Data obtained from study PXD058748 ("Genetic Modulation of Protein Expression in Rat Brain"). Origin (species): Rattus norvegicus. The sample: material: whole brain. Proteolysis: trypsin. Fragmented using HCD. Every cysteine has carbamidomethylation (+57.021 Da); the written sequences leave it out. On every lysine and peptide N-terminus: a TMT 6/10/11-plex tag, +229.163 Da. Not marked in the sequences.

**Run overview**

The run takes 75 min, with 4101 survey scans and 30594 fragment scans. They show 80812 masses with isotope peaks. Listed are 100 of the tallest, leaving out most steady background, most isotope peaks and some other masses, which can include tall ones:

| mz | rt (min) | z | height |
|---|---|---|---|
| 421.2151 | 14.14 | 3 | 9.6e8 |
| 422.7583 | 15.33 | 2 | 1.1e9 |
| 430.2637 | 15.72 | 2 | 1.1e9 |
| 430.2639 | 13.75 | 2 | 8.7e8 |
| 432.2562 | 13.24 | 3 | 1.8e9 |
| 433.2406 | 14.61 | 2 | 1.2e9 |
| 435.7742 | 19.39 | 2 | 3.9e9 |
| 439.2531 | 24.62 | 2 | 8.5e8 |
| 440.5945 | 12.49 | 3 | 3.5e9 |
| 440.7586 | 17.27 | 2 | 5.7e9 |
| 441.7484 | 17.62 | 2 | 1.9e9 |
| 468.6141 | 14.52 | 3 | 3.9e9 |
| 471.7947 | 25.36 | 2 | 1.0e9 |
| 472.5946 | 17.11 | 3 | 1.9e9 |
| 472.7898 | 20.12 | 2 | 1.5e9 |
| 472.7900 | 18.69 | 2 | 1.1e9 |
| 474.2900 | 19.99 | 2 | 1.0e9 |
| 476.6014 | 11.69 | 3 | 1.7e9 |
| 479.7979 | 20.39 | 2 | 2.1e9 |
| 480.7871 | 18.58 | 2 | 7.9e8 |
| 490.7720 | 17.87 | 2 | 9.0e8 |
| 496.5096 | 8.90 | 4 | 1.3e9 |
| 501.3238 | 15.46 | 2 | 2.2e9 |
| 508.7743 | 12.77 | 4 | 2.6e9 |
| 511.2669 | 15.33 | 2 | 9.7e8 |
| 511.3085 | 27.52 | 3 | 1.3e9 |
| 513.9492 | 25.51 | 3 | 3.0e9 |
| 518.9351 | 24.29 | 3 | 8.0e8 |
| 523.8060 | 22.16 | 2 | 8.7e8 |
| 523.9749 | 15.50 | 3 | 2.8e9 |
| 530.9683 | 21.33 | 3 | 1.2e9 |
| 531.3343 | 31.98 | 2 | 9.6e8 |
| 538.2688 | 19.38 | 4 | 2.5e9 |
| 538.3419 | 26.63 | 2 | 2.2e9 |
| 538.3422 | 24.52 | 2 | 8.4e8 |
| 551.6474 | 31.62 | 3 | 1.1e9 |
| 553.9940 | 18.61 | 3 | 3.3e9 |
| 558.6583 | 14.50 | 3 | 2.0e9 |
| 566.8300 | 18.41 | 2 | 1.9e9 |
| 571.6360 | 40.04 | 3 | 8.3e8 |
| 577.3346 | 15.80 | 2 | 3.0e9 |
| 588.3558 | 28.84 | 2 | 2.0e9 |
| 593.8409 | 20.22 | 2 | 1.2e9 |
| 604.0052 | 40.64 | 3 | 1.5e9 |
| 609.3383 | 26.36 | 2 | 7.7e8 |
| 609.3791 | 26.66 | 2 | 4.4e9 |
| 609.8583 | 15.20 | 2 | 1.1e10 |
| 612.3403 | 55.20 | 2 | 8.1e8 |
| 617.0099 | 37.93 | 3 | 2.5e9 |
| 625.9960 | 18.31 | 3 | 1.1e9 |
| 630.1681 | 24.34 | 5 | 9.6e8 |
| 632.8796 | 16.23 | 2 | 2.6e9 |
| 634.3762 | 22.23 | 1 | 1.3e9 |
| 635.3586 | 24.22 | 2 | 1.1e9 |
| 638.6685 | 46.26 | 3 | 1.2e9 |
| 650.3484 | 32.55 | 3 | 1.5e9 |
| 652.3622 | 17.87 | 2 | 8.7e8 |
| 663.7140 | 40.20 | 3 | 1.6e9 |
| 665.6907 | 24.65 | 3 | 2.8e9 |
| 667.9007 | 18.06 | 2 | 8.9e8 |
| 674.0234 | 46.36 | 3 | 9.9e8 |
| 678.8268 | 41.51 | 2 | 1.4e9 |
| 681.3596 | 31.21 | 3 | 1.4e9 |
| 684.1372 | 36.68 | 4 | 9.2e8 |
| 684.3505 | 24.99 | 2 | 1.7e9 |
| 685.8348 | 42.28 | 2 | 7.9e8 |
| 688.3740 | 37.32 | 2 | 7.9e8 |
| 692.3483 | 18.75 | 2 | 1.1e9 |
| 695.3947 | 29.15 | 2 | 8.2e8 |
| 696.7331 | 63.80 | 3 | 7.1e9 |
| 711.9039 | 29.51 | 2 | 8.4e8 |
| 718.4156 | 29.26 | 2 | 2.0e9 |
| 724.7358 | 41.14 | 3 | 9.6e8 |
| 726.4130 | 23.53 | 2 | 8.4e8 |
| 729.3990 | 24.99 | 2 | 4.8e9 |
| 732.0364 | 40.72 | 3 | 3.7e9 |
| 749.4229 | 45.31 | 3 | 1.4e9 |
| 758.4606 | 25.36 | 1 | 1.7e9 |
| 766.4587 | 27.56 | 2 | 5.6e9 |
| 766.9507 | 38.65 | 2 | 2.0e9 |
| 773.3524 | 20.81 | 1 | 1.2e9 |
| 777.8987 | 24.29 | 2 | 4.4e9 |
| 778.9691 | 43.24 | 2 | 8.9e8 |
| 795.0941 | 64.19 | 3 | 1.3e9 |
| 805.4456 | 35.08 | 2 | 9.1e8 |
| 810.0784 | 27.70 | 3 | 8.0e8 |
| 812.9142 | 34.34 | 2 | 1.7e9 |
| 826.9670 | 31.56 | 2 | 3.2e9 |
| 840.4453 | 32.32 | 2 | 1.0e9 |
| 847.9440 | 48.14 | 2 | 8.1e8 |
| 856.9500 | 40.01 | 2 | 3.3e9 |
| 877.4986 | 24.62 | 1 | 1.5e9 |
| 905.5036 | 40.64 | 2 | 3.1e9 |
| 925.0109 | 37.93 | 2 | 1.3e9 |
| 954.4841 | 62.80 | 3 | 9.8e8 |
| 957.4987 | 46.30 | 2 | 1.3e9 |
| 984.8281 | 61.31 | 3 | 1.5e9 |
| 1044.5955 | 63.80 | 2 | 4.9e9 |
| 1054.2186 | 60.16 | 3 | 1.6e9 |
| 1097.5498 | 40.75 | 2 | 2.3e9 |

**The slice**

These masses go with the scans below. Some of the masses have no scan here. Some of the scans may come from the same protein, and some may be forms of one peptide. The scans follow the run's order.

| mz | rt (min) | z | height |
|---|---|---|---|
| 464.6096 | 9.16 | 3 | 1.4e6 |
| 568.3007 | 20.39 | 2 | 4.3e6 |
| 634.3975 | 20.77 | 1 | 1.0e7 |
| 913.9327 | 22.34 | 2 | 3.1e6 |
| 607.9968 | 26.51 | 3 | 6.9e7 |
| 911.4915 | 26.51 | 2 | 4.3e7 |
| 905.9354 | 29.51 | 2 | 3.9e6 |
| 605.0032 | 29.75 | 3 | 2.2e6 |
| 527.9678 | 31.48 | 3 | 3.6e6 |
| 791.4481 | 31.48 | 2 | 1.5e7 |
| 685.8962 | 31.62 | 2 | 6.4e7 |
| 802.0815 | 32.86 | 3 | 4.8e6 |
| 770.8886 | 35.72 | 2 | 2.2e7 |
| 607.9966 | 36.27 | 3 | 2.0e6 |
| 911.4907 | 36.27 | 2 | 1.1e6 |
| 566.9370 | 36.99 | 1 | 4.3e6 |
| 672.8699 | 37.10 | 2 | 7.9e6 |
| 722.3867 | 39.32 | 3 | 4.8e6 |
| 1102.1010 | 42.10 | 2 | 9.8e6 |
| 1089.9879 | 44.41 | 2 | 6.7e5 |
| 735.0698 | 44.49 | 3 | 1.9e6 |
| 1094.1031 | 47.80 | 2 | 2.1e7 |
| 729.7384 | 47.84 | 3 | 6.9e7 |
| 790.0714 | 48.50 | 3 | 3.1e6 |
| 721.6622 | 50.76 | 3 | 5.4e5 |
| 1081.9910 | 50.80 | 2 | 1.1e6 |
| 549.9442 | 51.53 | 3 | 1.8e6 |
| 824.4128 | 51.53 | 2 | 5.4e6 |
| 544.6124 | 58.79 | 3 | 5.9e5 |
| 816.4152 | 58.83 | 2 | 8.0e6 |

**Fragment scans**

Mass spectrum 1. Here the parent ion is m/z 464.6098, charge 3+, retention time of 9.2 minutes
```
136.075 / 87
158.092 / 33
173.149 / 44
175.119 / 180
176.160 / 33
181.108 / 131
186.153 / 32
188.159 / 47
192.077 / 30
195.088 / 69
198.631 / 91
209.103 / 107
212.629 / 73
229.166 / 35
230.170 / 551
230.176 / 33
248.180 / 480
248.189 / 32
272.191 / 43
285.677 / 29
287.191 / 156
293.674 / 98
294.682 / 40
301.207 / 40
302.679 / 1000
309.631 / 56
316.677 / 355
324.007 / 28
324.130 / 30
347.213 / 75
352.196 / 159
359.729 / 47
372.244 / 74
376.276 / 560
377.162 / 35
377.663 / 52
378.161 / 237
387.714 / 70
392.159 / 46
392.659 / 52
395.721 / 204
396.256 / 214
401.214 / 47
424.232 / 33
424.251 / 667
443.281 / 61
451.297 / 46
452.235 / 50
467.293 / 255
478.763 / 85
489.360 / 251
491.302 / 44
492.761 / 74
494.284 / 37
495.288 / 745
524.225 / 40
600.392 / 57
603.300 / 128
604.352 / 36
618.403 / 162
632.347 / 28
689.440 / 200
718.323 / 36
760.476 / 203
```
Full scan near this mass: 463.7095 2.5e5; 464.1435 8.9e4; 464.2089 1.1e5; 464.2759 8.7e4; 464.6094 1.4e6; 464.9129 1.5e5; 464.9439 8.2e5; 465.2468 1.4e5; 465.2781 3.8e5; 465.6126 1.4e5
Peak assignments:
181.108 → HA-CO internal
209.103 → HA internal
212.629 → b2++
230.170 → tag ion
287.191 → b1
316.677 → b4++
352.196 → b5++
376.276 → y1
387.714 → b6++
396.256 → a2
424.251 → b2
452.235 → b7++
467.293 → a3
489.360 → y2
495.288 → b3
600.392 → y3-H2O
604.352 → a4
618.403 → y3
632.347 → b4
689.440 → y4
760.476 → y5
Sequences that fit:
- GHAHAAEIK (99%)
Protein: Triple functional domain protein (Trio, F1M0Z1)

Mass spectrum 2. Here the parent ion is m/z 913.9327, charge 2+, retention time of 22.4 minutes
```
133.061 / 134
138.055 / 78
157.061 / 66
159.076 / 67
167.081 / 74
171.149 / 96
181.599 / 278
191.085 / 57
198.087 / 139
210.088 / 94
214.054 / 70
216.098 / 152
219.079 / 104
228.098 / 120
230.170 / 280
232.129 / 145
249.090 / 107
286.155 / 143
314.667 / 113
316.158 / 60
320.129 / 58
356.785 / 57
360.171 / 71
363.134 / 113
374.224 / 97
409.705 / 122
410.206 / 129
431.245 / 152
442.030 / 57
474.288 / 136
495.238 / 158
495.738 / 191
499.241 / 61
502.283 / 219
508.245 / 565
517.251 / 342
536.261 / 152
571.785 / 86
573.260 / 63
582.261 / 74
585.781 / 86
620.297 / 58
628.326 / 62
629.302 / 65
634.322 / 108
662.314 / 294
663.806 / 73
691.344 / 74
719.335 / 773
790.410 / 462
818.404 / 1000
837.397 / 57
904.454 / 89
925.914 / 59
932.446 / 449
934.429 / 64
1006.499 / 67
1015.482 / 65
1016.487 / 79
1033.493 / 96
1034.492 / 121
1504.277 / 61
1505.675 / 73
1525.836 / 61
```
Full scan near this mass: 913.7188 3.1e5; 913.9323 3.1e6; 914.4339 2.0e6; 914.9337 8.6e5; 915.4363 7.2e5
Peak assignments:
133.061 → y1
198.087 → SGA-H2O internal
216.098 → SGA internal
230.170 → tag ion
232.129 → y2
320.129 → TM(ox)A internal
363.134 → NTM(ox) internal
374.224 → b2
431.245 → b3
474.288 → a4
502.283 → b4
634.322 → a5
662.314 → b5
691.344 → a6
719.335 → b6
790.410 → a7
818.404 → b7
904.454 → a8
932.446 → b8
1015.482 → b9-H2O
1016.487 → b9-H2O isotope
1033.493 → b9
1034.492 → b9 isotope
Sequences that fit:
- GSGACGVNTM(ox)ASSAVVN (99%)
Protein: Cathepsin F (Ctsf, Q499S6)

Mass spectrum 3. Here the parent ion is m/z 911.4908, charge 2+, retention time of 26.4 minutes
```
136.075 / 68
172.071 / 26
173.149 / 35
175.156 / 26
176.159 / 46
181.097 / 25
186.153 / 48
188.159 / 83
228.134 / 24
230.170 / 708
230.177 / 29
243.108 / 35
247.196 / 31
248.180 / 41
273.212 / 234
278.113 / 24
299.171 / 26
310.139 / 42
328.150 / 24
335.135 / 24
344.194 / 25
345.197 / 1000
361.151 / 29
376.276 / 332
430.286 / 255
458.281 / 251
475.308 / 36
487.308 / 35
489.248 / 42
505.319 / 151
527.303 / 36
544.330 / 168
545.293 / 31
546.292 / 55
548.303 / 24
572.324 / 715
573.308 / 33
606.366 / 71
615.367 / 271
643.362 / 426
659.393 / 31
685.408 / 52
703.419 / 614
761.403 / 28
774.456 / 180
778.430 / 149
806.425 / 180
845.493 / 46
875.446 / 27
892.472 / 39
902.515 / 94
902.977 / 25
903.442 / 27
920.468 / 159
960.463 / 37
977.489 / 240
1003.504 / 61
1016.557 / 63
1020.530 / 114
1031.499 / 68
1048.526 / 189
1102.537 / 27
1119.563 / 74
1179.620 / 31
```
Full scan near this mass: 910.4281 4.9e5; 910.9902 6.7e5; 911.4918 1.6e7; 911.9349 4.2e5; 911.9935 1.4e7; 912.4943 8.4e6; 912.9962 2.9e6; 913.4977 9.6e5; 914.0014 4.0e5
Peak assignments:
136.075 → imm(Y)
172.071 → NG internal
228.134 → IN internal
230.170 → tag ion
243.108 → NGA internal
278.113 → YN internal
299.171 → INA internal
310.139 → PTE-H2O internal
328.150 → PTE internal
335.135 → YNG internal
345.197 → b1
376.276 → y1
430.286 → a2
458.281 → b2
487.308 → y2-H2O
505.319 → y2
544.330 → a3
572.324 → b3
606.366 → y3
615.367 → a4
643.362 → b4
685.408 → y4-H2O
703.419 → y4
774.456 → y5
778.430 → a5
806.425 → b5
845.493 → y6
892.472 → a6
902.515 → y7
902.977 → precursor-NH3++
903.442 → b6-NH3
920.468 → b6
960.463 → b7-NH3
977.489 → b7
1016.557 → y8
1020.530 → a8
1031.499 → b8-NH3
1048.526 → b8
1102.537 → b9-NH3
1119.563 → b9
1179.620 → y9
Sequences that fit:
- DINAYNGAAPTEK (99%)
Protein: Peroxiredoxin-6 (Prdx6, O35244)

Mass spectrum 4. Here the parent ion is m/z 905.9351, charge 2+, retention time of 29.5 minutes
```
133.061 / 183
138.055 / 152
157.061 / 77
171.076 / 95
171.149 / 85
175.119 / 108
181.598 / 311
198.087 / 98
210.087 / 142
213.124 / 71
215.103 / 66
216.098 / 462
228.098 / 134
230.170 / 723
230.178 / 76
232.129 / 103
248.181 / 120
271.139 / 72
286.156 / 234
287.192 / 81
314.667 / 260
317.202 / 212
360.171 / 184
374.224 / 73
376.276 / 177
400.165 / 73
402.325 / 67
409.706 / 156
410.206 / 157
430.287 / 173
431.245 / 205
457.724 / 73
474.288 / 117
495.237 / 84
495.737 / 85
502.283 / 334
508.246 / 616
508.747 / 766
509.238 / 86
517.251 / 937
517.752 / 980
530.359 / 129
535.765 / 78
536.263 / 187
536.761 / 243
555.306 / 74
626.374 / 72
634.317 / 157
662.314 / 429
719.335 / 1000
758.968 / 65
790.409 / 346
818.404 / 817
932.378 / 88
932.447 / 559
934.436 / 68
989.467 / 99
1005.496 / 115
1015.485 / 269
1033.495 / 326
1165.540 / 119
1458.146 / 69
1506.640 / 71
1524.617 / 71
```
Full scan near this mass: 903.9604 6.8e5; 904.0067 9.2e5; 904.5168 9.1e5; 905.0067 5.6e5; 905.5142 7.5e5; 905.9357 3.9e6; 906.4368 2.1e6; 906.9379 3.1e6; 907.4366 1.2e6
Relative to scan 2, this peptide measures about 16.00 Da lighter. The peaks in common include that scan's b4, b5, b6, b7, b8, b9, y1 and y2.
Peak assignments:
133.061 → y1
198.087 → SGA-H2O internal
215.103 → y2-NH3
216.098 → SGA internal
230.170 → tag ion
232.129 → y2
271.139 → GVN internal
287.192 → b1
374.224 → b2
431.245 → b3
474.288 → a4
502.283 → b4
634.317 → a5
662.314 → b5
719.335 → b6
790.409 → a7
818.404 → b7
932.447 → b8
1005.496 → a9
1015.485 → b9-H2O
1033.495 → b9
Sequences that fit:
- GSGACGVNTMASSAVVN (99%)
Protein: Cathepsin F (Ctsf, Q499S6)

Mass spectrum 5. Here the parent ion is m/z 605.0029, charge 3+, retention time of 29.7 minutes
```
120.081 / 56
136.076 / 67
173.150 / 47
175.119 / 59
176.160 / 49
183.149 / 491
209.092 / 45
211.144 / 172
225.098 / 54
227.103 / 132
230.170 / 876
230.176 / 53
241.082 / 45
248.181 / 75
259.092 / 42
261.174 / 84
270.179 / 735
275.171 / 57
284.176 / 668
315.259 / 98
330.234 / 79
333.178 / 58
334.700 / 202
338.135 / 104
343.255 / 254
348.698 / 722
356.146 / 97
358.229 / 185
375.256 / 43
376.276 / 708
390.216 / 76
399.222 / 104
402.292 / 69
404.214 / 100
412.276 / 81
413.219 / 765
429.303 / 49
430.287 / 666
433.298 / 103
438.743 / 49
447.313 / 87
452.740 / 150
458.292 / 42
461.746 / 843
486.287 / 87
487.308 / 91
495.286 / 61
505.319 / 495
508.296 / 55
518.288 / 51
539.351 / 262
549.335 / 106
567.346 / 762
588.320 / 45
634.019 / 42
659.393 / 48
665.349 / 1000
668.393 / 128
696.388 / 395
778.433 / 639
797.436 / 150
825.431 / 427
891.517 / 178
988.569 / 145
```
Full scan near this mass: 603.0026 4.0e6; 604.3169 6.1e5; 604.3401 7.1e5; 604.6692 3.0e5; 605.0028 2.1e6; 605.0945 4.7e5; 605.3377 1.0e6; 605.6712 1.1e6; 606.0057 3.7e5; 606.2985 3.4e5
Peak assignments:
183.149 → PL-CO internal
209.092 → EP-H2O internal
211.144 → PL internal
225.098 → SH internal
227.103 → EP internal
230.170 → tag ion
241.082 → EE-H2O internal
259.092 → EE internal
275.171 → b3-H2O++
284.176 → b3++
315.259 → a1
333.178 → y3++
338.135 → EEP-H2O internal
343.255 → b1
348.698 → b4++
356.146 → EEP internal
376.276 → y1
402.292 → a2
404.214 → b5-H2O++
412.276 → b2-H2O
413.219 → b5++
430.287 → b2
452.740 → b6-H2O++
461.746 → b6++
487.308 → y2-H2O
505.319 → y2
518.288 → b7++
539.351 → a3
549.335 → b3-H2O
567.346 → b3
665.349 → y3
668.393 → a4
696.388 → b4
778.433 → y4
797.436 → a5
825.431 → b5
891.517 → y5
988.569 → y6
Sequences that fit:
- LSHEEPLLCEK (99%)
Protein: CUB and sushi domain-containing protein 3 (Csmd3, A0A8I6A4X5)

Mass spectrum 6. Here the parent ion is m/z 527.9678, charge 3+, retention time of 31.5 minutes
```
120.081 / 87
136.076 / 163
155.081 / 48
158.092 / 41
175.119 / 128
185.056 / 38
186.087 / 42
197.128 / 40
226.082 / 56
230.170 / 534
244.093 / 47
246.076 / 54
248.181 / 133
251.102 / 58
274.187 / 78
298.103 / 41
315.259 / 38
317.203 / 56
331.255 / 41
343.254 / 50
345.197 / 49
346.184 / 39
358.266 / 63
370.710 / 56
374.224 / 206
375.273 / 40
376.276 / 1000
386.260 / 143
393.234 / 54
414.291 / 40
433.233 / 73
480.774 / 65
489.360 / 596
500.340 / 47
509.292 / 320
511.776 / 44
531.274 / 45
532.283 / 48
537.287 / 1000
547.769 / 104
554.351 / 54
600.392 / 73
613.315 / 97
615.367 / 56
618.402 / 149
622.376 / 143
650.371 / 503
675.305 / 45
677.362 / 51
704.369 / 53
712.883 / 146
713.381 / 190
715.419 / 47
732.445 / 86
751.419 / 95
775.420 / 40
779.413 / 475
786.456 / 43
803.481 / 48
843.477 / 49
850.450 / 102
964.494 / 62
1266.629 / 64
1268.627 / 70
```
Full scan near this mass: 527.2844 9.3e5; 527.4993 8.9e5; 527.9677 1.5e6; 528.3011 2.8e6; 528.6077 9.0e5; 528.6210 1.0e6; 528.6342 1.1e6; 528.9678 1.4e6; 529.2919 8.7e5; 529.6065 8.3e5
Peak assignments:
136.076 → imm(Y)
158.092 → AN-CO internal
186.087 → AN internal
226.082 → NE-H2O internal
230.170 → tag ion
244.093 → NE internal
317.203 → b1
358.266 → y1-H2O
374.224 → b2
376.276 → y1
489.360 → y2
509.292 → a3
537.287 → b3
600.392 → y3-H2O
618.402 → y3
622.376 → a4
650.371 → b4
715.419 → y4-NH3
732.445 → y4
751.419 → a5
779.413 → b5
786.456 → y5-NH3
803.481 → y5
850.450 → b6
964.494 → b7
Sequences that fit:
- SGYIEANELK (99%)
Protein: Calretinin (Calb2, P47728)

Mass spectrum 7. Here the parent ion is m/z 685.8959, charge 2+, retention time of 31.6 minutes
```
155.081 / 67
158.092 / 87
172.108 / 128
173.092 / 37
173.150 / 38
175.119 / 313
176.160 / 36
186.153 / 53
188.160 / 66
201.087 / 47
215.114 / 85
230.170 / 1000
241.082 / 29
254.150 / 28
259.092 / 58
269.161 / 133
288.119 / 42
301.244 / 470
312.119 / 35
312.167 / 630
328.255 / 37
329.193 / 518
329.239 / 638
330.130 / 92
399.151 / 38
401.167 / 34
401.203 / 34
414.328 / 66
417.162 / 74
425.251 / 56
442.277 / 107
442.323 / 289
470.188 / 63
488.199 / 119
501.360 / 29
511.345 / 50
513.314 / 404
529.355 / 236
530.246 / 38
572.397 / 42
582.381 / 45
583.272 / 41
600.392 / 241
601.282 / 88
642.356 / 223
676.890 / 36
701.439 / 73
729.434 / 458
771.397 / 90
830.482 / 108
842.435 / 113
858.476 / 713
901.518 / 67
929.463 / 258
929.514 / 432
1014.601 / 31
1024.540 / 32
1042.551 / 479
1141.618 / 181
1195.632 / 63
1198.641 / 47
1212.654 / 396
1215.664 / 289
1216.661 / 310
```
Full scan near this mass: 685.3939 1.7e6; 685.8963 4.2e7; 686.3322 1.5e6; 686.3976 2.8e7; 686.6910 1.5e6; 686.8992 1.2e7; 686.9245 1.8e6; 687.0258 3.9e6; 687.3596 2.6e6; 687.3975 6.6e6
Peak assignments:
155.081 → PG internal
158.092 → y1-NH3
173.092 → AE-CO internal
175.119 → y1
201.087 → AE internal
215.114 → y2-NH3
230.170 → tag ion
241.082 → EE-H2O internal
259.092 → EE internal
288.119 → SAE internal
301.244 → a1
312.119 → AEE-H2O internal
312.167 → y3-NH3
329.193 → y3
329.239 → b1
330.130 → AEE internal
401.167 → AEEA internal
401.203 → ISAE internal
414.328 → a2
417.162 → SAEE internal
425.251 → y4-NH3
442.277 → y4
442.323 → b2
501.360 → a3
511.345 → b3-H2O
513.314 → y5
529.355 → b3
572.397 → a4
582.381 → b4-H2O
600.392 → b4
642.356 → y6
676.890 → precursor-H2O++
701.439 → a5
729.434 → b5
771.397 → y7
830.482 → a6
842.435 → y8
858.476 → b6
901.518 → a7
929.463 → y9
929.514 → b7
1024.540 → y10-H2O
1042.551 → y10
Sequences that fit:
- VISAEEALPGR (99%)
Protein: Mitochondrial peptide methionine sulfoxide reductase (Msra, Q923M1)

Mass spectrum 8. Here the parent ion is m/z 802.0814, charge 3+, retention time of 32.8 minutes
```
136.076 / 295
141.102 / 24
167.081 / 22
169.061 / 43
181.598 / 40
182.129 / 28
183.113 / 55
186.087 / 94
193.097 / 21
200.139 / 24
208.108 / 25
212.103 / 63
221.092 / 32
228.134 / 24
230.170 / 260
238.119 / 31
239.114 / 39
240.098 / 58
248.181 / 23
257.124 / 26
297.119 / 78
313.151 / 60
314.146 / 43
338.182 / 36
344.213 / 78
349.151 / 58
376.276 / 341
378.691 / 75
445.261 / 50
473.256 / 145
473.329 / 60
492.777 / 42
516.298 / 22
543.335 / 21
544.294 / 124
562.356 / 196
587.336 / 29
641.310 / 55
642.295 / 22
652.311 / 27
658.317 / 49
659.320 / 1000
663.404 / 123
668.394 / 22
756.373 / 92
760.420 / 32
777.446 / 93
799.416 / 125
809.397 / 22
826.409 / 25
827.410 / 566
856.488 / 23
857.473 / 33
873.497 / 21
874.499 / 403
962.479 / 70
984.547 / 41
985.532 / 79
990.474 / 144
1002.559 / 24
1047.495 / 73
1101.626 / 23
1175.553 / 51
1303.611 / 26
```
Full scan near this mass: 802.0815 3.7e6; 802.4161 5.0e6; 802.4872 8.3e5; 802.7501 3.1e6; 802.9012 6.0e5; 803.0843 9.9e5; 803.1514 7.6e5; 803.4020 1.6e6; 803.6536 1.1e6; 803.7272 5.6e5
Peak assignments:
136.076 → imm(Y)
186.087 → GQ internal
193.097 → YG-CO internal
200.139 → QV-CO internal
212.103 → PN internal
221.092 → YG internal
228.134 → QV internal
230.170 → tag ion
257.124 → QQ internal
313.151 → PNT internal
314.146 → GQQ internal
344.213 → b1
349.151 → YGQ internal
376.276 → y1
445.261 → a2
473.256 → b2
492.777 → y6-H2O++
516.298 → a3
544.294 → b3
562.356 → y2
641.310 → b4-H2O
642.295 → b4-NH3
659.320 → b4
663.404 → y3
756.373 → b5
760.420 → y4-NH3
777.446 → y4
799.416 → a6
809.397 → b6-H2O
827.410 → b6
856.488 → y5-H2O
857.473 → y5-NH3
874.499 → y5
962.479 → a7
984.547 → y6-H2O
985.532 → y6-NH3
990.474 → b7
1002.559 → y6
1047.495 → b8
1101.626 → y7
1175.553 → b9
1303.611 → b10
Sequences that fit:
- NEADPAYGQQVQPNTWK (99%)
Protein: Lipoma-preferred partner homolog (Lpp, Q5XI07)

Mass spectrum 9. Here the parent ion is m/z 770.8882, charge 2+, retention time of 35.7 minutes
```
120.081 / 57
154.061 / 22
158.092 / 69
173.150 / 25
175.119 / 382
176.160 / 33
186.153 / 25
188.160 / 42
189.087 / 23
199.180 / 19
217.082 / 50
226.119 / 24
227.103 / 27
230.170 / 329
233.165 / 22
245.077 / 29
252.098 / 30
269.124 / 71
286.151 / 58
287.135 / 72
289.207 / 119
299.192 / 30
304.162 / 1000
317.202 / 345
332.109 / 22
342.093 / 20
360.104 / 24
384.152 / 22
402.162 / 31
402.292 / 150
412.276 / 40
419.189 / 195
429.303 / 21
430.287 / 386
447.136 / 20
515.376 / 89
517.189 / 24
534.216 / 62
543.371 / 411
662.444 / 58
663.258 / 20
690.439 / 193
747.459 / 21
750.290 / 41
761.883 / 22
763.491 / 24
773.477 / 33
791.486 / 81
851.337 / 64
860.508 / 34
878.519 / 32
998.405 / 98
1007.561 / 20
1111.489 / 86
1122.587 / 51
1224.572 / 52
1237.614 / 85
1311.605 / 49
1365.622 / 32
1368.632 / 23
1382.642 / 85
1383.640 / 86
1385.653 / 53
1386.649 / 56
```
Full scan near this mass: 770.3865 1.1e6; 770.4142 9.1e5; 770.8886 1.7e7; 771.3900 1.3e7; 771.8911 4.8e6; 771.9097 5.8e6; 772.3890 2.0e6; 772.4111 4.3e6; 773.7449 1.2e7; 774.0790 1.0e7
Peak assignments:
120.081 → imm(F)
158.092 → y1-NH3
175.119 → y1
189.087 → TS internal
217.082 → SE internal
230.170 → tag ion
245.077 → ED internal
286.151 → y2-H2O
287.135 → y2-NH3
289.207 → a1
304.162 → y2
317.202 → b1
332.109 → SED internal
342.093 → EDD-H2O internal
360.104 → EDD internal
402.162 → y3-NH3
402.292 → a2
412.276 → b2-H2O
419.189 → y3
430.287 → b2
447.136 → SEDD internal
515.376 → a3
517.189 → y4-NH3
534.216 → y4
543.371 → b3
662.444 → a4
663.258 → y5
690.439 → b4
750.290 → y6
761.883 → precursor-H2O++
763.491 → a5
773.477 → b5-H2O
791.486 → b5
851.337 → y7
860.508 → b6-H2O
878.519 → b6
998.405 → y8
1007.561 → b7
1111.489 → y9
1122.587 → b8
1224.572 → y10
1237.614 → b9
Sequences that fit:
- SLLFTSEDDER (99%)
Protein: Carbonic anhydrase (Car7, A0A8I6AD38)

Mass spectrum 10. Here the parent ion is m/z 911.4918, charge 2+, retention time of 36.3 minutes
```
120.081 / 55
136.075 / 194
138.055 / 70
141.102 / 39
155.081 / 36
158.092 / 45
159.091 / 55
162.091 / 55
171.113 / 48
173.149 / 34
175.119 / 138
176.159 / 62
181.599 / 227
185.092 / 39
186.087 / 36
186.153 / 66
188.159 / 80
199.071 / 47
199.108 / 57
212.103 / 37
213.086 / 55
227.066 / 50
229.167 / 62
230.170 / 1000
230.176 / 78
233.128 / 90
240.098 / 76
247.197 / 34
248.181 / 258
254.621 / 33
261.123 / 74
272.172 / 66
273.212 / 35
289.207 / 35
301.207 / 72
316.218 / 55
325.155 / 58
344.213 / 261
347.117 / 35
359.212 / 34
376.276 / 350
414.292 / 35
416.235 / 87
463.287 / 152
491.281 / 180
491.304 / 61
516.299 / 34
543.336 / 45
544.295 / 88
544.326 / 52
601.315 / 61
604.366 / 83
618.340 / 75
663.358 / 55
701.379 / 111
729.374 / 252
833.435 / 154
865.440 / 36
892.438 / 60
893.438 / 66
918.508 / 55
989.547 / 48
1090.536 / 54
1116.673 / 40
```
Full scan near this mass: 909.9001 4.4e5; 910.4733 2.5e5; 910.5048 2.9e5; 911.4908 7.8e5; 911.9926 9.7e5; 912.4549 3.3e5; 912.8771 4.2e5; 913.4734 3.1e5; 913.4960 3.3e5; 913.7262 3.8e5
Peak assignments:
120.081 → imm(F)
230.170 → tag ion
316.218 → a1
344.213 → b1
376.276 → y1
463.287 → a2
491.281 → b2
491.304 → y2
604.366 → b3
701.379 → b4-NH3
833.435 → b5
918.508 → y6
989.547 → y7
1090.536 → b8
Sequences that fit:
- NFINDAGEIQDK (99%)
Protein: Enoyl-CoA delta isomerase 2 (Eci3, A0A0G2K277)

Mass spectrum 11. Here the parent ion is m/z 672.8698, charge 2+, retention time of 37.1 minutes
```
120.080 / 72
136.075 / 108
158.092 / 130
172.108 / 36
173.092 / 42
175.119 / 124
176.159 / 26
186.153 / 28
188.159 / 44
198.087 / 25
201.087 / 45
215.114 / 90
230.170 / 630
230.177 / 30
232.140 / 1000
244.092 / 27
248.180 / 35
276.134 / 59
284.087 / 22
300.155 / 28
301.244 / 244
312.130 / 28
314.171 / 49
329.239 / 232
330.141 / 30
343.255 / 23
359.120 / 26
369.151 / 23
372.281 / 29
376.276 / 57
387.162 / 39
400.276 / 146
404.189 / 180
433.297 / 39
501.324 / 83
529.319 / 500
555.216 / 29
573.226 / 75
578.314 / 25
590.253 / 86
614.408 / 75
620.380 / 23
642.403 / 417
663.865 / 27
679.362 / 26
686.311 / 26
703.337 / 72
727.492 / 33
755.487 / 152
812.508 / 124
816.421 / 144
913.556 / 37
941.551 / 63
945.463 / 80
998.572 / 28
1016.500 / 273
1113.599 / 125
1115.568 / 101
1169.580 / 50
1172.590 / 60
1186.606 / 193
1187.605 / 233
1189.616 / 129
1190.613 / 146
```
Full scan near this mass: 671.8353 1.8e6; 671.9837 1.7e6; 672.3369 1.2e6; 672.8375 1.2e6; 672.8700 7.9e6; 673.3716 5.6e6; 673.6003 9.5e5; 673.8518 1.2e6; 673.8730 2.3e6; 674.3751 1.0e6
Peak assignments:
158.092 → y1-NH3
173.092 → AE-CO internal
175.119 → y1
201.087 → AE internal
215.114 → y2-NH3
230.170 → tag ion
232.140 → y2
244.092 → GEG internal
300.155 → LGE internal
301.244 → a1
314.171 → AEL internal
329.239 → b1
330.141 → y3-NH3
359.120 → GEGD internal
372.281 → a2
387.162 → y4-NH3
400.276 → b2
404.189 → y4
501.324 → a3
529.319 → b3
573.226 → y6-NH3
590.253 → y6
614.408 → a4
642.403 → b4
663.865 → precursor-H2O++
686.311 → y7-NH3
703.337 → y7
727.492 → a5
755.487 → b5
812.508 → b6
816.421 → y8
913.556 → a7
941.551 → b7
945.463 → y9
998.572 → b8
1016.500 → y10
1113.599 → b9
Sequences that fit:
- VAELLGEGDGR (99%)
Protein: Kinesin light chain 4 (Klc4, Q5PQM2)

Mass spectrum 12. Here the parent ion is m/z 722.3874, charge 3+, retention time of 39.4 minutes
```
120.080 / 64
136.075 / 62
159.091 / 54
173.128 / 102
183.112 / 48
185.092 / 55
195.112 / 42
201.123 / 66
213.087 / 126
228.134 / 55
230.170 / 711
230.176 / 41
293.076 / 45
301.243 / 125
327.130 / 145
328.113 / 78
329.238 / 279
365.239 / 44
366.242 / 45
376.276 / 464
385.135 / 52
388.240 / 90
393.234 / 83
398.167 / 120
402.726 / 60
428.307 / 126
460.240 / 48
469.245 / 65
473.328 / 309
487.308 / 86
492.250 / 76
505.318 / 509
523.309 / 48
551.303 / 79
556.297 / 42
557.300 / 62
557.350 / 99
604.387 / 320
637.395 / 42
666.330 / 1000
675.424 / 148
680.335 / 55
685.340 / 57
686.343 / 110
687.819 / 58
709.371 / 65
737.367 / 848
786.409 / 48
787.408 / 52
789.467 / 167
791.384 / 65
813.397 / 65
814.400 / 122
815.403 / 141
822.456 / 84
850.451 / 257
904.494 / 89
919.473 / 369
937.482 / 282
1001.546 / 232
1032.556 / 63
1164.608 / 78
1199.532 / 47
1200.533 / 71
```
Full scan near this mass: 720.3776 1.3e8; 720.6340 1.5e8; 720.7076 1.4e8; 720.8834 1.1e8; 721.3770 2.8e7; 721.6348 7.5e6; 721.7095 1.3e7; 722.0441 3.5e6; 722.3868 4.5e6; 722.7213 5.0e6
Peak assignments:
136.075 → imm(Y)
173.128 → IS-CO internal
183.112 → IS-H2O internal
185.092 → PD-CO internal
201.123 → IS internal
213.087 → PD internal
228.134 → LN internal
230.170 → tag ion
327.130 → NPD internal
376.276 → y1
388.240 → b2
398.167 → PDNA internal
487.308 → y2-H2O
505.318 → y2
523.309 → a3
551.303 → b3
604.387 → y3
666.330 → b4
675.424 → y4
709.371 → a5
737.367 → b5
789.467 → y5
822.456 → a6
850.451 → b6
904.494 → y6
919.473 → b7-H2O
937.482 → b7
1001.546 → y7
1032.556 → b8-H2O
1164.608 → b9
Sequences that fit:
- GTYDAISLNPDNAVEK (99%)
Protein: EEF1A lysine methyltransferase 2 (Eef1akmt2, A0A8I5ZLB6)

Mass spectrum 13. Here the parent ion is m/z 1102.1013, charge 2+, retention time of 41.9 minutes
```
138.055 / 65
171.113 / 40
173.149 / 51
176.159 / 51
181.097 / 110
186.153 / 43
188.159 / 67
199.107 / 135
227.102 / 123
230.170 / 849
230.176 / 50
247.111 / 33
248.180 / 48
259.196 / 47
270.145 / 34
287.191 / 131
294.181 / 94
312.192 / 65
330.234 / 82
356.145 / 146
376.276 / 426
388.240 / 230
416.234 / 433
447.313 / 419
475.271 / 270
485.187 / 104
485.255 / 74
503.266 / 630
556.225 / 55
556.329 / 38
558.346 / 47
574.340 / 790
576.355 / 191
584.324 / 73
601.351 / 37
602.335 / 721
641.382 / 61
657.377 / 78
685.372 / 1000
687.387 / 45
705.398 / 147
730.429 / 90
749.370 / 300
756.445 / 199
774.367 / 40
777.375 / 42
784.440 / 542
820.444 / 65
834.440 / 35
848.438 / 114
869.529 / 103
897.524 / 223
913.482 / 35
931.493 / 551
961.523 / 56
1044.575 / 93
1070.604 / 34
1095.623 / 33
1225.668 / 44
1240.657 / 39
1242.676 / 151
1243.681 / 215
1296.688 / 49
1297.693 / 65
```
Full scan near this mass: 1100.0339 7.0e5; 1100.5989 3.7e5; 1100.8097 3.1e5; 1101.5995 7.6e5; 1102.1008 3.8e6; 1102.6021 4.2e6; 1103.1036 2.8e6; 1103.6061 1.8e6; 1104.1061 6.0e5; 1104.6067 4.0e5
Peak assignments:
171.113 → PT-CO internal
181.097 → PT-H2O internal
199.107 → PT internal
227.102 → PE internal
230.170 → tag ion
247.111 → VM(ox) internal
259.196 → a1
287.191 → b1
294.181 → LPT-H2O internal
312.192 → LPT internal
356.145 → PEE internal
376.276 → y1
388.240 → a2
416.234 → b2
447.313 → y2
475.271 → a3
485.187 → PEEE internal
485.255 → b3-H2O
503.266 → b3
556.225 → PEEEA internal
558.346 → y3-H2O
574.340 → a4
576.355 → y3
584.324 → b4-H2O
602.335 → b4
685.372 → b5-CH4SO
687.387 → y4-H2O
705.398 → y4
749.370 → b5
784.440 → b6-CH4SO
820.444 → a6
834.440 → y5
848.438 → b6
897.524 → b7-CH4SO
913.482 → y6-H2O
931.493 → y6
961.523 → b7
1044.575 → y7
1095.623 → b9-CH4SO
1242.676 → y9
1243.681 → y9 isotope
Sequences that fit:
- GESVM(ox)VLPTLPEEEAK (99%)
Protein: Peroxiredoxin-6 (Prdx6, O35244)

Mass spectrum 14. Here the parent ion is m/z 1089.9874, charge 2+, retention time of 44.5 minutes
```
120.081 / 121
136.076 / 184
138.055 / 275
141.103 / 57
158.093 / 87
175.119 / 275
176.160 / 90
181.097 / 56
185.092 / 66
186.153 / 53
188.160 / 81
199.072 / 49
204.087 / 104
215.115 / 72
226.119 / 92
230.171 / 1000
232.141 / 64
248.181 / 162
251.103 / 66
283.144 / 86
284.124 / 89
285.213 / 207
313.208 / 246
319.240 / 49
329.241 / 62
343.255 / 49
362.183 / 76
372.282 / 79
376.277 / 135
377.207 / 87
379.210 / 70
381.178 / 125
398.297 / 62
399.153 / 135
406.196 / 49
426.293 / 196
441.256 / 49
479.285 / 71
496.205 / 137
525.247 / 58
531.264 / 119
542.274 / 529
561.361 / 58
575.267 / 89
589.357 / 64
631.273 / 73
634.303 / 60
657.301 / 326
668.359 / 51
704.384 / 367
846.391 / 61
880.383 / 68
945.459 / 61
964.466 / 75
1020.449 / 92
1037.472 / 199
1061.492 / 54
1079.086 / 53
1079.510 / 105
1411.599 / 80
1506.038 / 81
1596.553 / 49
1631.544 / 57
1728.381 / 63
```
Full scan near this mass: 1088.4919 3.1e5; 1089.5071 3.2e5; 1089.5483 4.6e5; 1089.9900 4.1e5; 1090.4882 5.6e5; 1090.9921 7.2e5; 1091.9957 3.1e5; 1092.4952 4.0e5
Peak assignments:
120.081 → imm(F)
136.076 → imm(Y)
158.093 → y1-NH3
175.119 → y1
215.115 → y2-NH3
230.171 → tag ion
232.141 → y2
284.124 → PAD internal
362.183 → y3-NH3
377.207 → b1
379.210 → y3
381.178 → PPAD internal
399.153 → PADD internal
426.293 → b2-CH4SO
496.205 → PPADD internal
525.247 → y4-NH3
542.274 → y4
589.357 → b3-CH4SO
657.301 → y5
704.384 → b4-CH4SO
964.466 → b6-CH4SO
1020.449 → y9-NH3
1037.472 → y9
1411.599 → y12
Sequences that fit:
- M(ox)LYDMENPPADDYFGR (99%)
Protein: Lipoma-preferred partner homolog (Lpp, Q5XI07)

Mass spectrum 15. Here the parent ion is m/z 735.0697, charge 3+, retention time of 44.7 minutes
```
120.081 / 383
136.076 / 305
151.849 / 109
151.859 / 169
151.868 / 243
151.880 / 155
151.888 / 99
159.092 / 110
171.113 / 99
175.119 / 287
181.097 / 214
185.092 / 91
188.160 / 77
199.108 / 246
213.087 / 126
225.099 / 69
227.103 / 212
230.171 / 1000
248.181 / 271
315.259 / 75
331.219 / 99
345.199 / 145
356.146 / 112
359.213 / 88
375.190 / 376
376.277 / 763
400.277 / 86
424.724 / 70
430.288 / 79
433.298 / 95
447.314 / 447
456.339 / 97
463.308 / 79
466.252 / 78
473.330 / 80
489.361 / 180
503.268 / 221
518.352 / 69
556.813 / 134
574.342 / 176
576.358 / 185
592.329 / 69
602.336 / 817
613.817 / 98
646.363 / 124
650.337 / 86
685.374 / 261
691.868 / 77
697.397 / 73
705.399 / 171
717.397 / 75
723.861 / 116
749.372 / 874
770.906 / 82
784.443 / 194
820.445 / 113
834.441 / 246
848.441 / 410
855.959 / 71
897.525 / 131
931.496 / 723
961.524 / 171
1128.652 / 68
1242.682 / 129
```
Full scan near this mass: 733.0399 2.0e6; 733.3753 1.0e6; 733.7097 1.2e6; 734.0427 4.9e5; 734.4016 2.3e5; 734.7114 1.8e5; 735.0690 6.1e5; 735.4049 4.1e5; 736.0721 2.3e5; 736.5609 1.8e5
Same neutral mass as scan 13, at another charge, but 3 min later. Recurring here: that scan's b7, y1, y2, y3, y4, y5, y6 and y9.
Peak assignments:
171.113 → PT-CO internal
181.097 → PT-H2O internal
199.108 → PT internal
227.103 → PE internal
230.171 → tag ion
356.146 → PEE internal
376.277 → y1
430.288 → y2-NH3
447.314 → y2
466.252 → y6++
503.268 → b3
574.342 → a4
576.358 → y3
602.336 → b4
685.374 → b5-CH4SO
705.399 → y4
749.372 → b5
784.443 → b6-CH4SO
820.445 → a6
834.441 → y5
848.441 → b6
897.525 → b7-CH4SO
931.496 → y6
961.524 → b7
1242.682 → y9
Sequences that fit:
- GESVM(ox)VLPTLPEEEAK (99%)
Protein: Peroxiredoxin-6 (Prdx6, O35244)

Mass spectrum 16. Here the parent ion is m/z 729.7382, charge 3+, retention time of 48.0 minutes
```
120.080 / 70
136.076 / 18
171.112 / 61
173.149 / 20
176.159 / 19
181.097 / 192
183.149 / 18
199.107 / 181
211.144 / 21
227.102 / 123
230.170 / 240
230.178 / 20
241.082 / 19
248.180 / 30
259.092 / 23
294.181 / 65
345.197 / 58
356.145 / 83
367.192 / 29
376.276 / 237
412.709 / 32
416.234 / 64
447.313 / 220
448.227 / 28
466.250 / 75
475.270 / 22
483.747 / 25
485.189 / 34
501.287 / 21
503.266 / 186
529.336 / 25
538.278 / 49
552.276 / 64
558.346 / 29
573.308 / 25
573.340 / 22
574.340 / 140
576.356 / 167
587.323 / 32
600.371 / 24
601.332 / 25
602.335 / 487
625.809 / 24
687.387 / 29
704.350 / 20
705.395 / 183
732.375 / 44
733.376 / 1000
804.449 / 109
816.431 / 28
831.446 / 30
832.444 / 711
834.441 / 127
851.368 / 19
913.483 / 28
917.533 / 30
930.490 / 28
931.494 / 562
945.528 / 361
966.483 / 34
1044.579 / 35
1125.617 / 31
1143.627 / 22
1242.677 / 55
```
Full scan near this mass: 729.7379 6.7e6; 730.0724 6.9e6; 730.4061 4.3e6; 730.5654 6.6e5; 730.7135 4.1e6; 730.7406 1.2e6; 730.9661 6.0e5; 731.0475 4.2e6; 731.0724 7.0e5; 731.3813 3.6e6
Relative to scan 15, the neutral mass is about 15.99 Da lighter. Shared peaks include scan 15's y1, y2, y3, y4, y5, y6, y6++ and y9. Shifted by that mass: scan 15's b5 to 733.376, b6 to 832.444, b7 to 945.528.
Peak assignments:
171.112 → PT-CO internal
181.097 → PT-H2O internal
183.149 → LP-CO internal
199.107 → PT internal
211.144 → LP internal
227.102 → PE internal
230.170 → tag ion
241.082 → EE-H2O internal
259.092 → EE internal
356.145 → PEE internal
376.276 → y1
416.234 → b2
447.313 → y2
466.250 → y6++
475.270 → a3
485.189 → PEEE internal
503.266 → b3
558.346 → y3-H2O
574.340 → a4
576.356 → y3
602.335 → b4
687.387 → y4-H2O
705.395 → y4
733.376 → b5
804.449 → a6
816.431 → y5-H2O
832.444 → b6
834.441 → y5
913.483 → y6-H2O
917.533 → a7
931.494 → y6
945.528 → b7
1044.579 → y7
1125.617 → b9-H2O
1143.627 → b9
1242.677 → y9
Sequences that fit:
- GESVMVLPTLPEEEAK (99%)
Protein: Peroxiredoxin-6 (Prdx6, O35244)

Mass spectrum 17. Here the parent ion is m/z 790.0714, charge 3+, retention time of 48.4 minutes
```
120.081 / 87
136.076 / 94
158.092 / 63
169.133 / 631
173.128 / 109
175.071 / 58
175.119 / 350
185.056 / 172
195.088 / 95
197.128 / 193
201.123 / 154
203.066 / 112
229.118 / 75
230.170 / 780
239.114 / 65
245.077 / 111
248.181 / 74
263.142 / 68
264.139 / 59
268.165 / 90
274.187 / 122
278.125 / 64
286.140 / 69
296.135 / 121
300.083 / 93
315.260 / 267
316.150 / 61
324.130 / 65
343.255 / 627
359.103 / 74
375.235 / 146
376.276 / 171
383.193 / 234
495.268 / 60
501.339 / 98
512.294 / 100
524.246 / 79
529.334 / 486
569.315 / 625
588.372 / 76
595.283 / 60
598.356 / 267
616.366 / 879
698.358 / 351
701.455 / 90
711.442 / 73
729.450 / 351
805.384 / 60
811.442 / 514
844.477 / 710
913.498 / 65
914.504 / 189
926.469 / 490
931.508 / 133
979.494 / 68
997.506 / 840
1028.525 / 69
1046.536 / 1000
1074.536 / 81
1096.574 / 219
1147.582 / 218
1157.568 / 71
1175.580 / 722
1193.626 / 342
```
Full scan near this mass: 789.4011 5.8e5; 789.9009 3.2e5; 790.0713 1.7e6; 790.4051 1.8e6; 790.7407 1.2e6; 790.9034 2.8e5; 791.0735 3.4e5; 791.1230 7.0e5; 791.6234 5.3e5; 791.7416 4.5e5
Peak assignments:
158.092 → y1-NH3
169.133 → PV-CO internal
173.128 → SL-CO internal
175.071 → DS-CO internal
175.119 → y1
185.056 → DS-H2O internal
195.088 → GH internal
197.128 → PV internal
201.123 → SL internal
203.066 → DS internal
229.118 → LD internal
230.170 → tag ion
239.114 → HT internal
245.077 → DE internal
268.165 → PVA internal
274.187 → y2
278.125 → GHT-H2O internal
286.140 → VAD internal
296.135 → GHT internal
315.260 → a1
316.150 → SLD internal
324.130 → EGH internal
343.255 → b1
375.235 → y3
383.193 → PVAD internal
495.268 → y4-NH3
501.339 → a2
512.294 → y4
529.334 → b2
569.315 → y5
588.372 → a3
598.356 → b3-H2O
616.366 → b3
698.358 → y6
701.455 → a4
711.442 → b4-H2O
729.450 → b4
811.442 → y7
844.477 → b5
913.498 → b6-H2O
926.469 → y8
931.508 → b6
979.494 → y9-H2O
997.506 → y9
1028.525 → b7-H2O
1046.536 → b7
1096.574 → y10
1147.582 → a8
1157.568 → b8-H2O
1175.580 → b8
1193.626 → y11
Sequences that fit:
- LWSLDSDEPVADIEGHTVR (99%)
Protein: U4/U6 small nuclear ribonucleoprotein Prp4 (Prpf4, D4A7J8)

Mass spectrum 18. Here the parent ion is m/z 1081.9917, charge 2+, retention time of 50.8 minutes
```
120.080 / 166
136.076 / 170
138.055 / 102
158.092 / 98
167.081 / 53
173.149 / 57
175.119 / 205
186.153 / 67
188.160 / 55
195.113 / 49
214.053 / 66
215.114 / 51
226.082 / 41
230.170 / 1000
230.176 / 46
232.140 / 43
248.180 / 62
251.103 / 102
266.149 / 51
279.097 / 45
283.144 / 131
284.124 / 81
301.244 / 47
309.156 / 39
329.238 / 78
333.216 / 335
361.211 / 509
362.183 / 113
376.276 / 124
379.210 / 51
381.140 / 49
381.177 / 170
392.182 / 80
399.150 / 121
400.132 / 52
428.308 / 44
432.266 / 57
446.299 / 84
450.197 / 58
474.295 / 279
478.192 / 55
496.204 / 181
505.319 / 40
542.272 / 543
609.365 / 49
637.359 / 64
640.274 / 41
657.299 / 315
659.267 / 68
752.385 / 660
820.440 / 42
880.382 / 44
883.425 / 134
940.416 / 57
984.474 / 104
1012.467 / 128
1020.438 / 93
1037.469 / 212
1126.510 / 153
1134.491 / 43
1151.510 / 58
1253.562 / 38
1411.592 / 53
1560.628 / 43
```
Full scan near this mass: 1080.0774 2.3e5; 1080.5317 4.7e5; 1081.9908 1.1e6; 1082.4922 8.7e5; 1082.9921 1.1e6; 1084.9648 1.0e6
Relative to scan 14, this peptide measures about 15.99 Da lighter. The peaks in common include that scan's y1, y2, y3, y4, y5, y9 and y12. Shifted by that mass: scan 14's b1 to 361.211.
Peak assignments:
120.080 → imm(F)
136.076 → imm(Y)
158.092 → y1-NH3
175.119 → y1
195.113 → PP internal
215.114 → y2-NH3
230.170 → tag ion
232.140 → y2
251.103 → YD-CO internal
266.149 → PPA internal
279.097 → YD internal
284.124 → PAD internal
309.156 → NPP internal
333.216 → a1
361.211 → b1
362.183 → y3-NH3
379.210 → y3
381.177 → PPAD internal
392.182 → LYD internal
399.150 → PADD internal
446.299 → a2
474.295 → b2
496.204 → PPADD internal
542.272 → y4
609.365 → a3
637.359 → b3
640.274 → y5-NH3
657.299 → y5
659.267 → PPADDY internal
752.385 → b4
883.425 → b5
940.416 → y8
984.474 → a6
1012.467 → b6
1020.438 → y9-NH3
1037.469 → y9
1126.510 → b7
1134.491 → y10-NH3
1151.510 → y10
1411.592 → y12
Sequences that fit:
- MLYDMENPPADDYFGR (99%)
Protein: Lipoma-preferred partner homolog (Lpp, Q5XI07)

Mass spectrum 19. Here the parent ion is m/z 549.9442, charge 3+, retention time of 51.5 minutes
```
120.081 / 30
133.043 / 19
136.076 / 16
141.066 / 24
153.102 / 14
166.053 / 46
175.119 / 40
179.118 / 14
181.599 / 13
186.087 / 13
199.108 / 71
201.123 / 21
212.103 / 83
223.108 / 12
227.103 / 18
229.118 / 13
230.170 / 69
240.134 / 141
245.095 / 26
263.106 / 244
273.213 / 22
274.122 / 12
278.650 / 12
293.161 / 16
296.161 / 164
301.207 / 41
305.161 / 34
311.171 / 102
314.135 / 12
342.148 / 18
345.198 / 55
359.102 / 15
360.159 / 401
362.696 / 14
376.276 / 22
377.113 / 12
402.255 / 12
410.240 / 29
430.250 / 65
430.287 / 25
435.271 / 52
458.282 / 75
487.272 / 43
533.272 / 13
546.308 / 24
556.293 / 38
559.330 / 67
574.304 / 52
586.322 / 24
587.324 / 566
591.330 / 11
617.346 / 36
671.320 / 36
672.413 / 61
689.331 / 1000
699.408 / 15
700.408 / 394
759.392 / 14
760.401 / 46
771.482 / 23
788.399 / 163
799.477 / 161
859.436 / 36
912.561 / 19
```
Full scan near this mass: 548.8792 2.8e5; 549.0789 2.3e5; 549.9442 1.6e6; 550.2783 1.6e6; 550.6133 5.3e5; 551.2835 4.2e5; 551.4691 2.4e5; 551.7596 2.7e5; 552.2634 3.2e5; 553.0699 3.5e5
Peak assignments:
133.043 → imm(C(cam))
166.053 → y1
199.108 → y2-CH4SO
227.103 → EP internal
230.170 → tag ion
245.095 → y2-H2O
263.106 → y2
274.122 → LC internal
296.161 → y3-CH4SO
314.135 → SEP internal
342.148 → y3-H2O
345.198 → b1
359.102 → CSE-H2O internal
360.159 → y3
377.113 → CSE internal
430.287 → a2
458.282 → b2
559.330 → a3
587.324 → b3
672.413 → a4
700.408 → b4
771.482 → a5
799.477 → b5
912.561 → b6
Sequences that fit:
- DLEIVLCSEPPM(ox) (99%)
Protein: Calretinin (Calb2, P47728)

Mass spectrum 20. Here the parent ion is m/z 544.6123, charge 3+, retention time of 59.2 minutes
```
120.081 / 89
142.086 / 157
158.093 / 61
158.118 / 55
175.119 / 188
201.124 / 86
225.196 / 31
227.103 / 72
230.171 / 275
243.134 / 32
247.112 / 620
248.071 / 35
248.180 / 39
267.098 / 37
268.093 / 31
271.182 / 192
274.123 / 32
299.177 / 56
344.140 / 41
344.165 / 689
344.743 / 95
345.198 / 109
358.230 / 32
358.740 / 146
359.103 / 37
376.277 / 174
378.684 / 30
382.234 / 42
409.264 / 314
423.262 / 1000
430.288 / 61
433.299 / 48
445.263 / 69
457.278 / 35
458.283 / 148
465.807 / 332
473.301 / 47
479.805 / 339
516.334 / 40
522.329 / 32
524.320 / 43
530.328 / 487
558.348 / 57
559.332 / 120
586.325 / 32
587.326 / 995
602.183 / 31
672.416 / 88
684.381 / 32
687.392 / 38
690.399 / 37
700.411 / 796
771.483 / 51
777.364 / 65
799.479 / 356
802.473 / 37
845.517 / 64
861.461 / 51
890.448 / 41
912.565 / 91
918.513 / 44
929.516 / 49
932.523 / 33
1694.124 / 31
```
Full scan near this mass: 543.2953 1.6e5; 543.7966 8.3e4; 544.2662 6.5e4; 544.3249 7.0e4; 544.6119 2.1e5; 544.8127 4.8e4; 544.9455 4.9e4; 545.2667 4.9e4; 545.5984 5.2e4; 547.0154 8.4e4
Relative to scan 19, the neutral mass is about 16.00 Da lighter. The peaks in common include that scan's b1, b2, b3, b4, b5 and b6. Shifted by that mass: that scan's y2 to 247.112, y3 to 344.165.
Peak assignments:
227.103 → EP internal
230.171 → tag ion
243.134 → LE internal
247.112 → y2
248.071 → CS internal
274.123 → LC internal
344.165 → y3
345.198 → b1
430.288 → a2
458.283 → b2
559.332 → a3
587.326 → b3
672.416 → a4
700.411 → b4
771.483 → a5
799.479 → b5
912.565 → b6
Sequences that fit:
- DLEIVLCSEPPM (99%)
Protein: Calretinin (Calb2, P47728)

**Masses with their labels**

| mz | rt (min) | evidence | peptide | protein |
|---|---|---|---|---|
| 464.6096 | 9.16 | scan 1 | GHAHAAEIK | Trio |
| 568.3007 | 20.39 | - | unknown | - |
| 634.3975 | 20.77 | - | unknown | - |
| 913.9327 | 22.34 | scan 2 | GSGACGVNTM(ox)ASSAVVN | Ctsf |
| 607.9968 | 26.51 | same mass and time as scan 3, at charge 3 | DINAYNGAAPTEK | Prdx6 |
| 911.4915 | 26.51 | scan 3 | DINAYNGAAPTEK | Prdx6 |
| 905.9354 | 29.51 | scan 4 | GSGACGVNTMASSAVVN | Ctsf |
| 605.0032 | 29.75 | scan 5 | LSHEEPLLCEK | Csmd3 |
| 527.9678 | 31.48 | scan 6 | SGYIEANELK | Calb2 |
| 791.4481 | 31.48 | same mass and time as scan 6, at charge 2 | SGYIEANELK | Calb2 |
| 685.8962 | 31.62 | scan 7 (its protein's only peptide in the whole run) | VISAEEALPGR | Msra (rests on one peptide) |
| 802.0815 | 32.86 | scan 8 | NEADPAYGQQVQPNTWK | Lpp |
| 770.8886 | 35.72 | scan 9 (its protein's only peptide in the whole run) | SLLFTSEDDER | Car7 (rests on one peptide) |
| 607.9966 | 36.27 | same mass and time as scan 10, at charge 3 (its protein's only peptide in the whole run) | NFINDAGEIQDK | Eci3 (rests on one peptide) |
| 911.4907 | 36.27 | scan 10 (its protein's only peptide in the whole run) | NFINDAGEIQDK | Eci3 (rests on one peptide) |
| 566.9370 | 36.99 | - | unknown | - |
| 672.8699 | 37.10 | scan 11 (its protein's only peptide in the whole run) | VAELLGEGDGR | Klc4 (rests on one peptide) |
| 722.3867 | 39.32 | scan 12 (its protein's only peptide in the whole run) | GTYDAISLNPDNAVEK | Eef1akmt2 (rests on one peptide) |
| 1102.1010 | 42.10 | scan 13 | GESVM(ox)VLPTLPEEEAK | Prdx6 |
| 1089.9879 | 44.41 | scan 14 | M(ox)LYDMENPPADDYFGR | Lpp |
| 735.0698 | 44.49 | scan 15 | GESVM(ox)VLPTLPEEEAK | Prdx6 |
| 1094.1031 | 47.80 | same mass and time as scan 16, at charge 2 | GESVMVLPTLPEEEAK | Prdx6 |
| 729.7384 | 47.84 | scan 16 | GESVMVLPTLPEEEAK | Prdx6 |
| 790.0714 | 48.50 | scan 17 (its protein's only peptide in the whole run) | LWSLDSDEPVADIEGHTVR | Prpf4 (rests on one peptide) |
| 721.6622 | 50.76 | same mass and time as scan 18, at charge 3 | MLYDMENPPADDYFGR | Lpp |
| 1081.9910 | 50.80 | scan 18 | MLYDMENPPADDYFGR | Lpp |
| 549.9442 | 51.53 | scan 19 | DLEIVLCSEPPM(ox) | Calb2 |
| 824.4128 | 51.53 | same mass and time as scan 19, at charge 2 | DLEIVLCSEPPM(ox) | Calb2 |
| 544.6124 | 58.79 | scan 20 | DLEIVLCSEPPM | Calb2 |
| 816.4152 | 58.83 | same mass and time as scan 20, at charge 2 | DLEIVLCSEPPM | Calb2 |

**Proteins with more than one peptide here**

- Scans 3, 13, 15 and 16: 2 peptides of Peroxiredoxin-6 (Prdx6, O35244). These scans cover residues 85-97 and 184-199 of its 224 residues.
- Scans 6, 19 and 20: 2 peptides of Calretinin (Calb2, P47728). These scans cover residues 124-133 and 260-271 of its 271 residues.
- Scans 8, 14 and 18: 2 peptides of Lipoma-preferred partner homolog (Lpp, Q5XI07). These scans cover residues 308-324 and 420-435 of its 632 residues.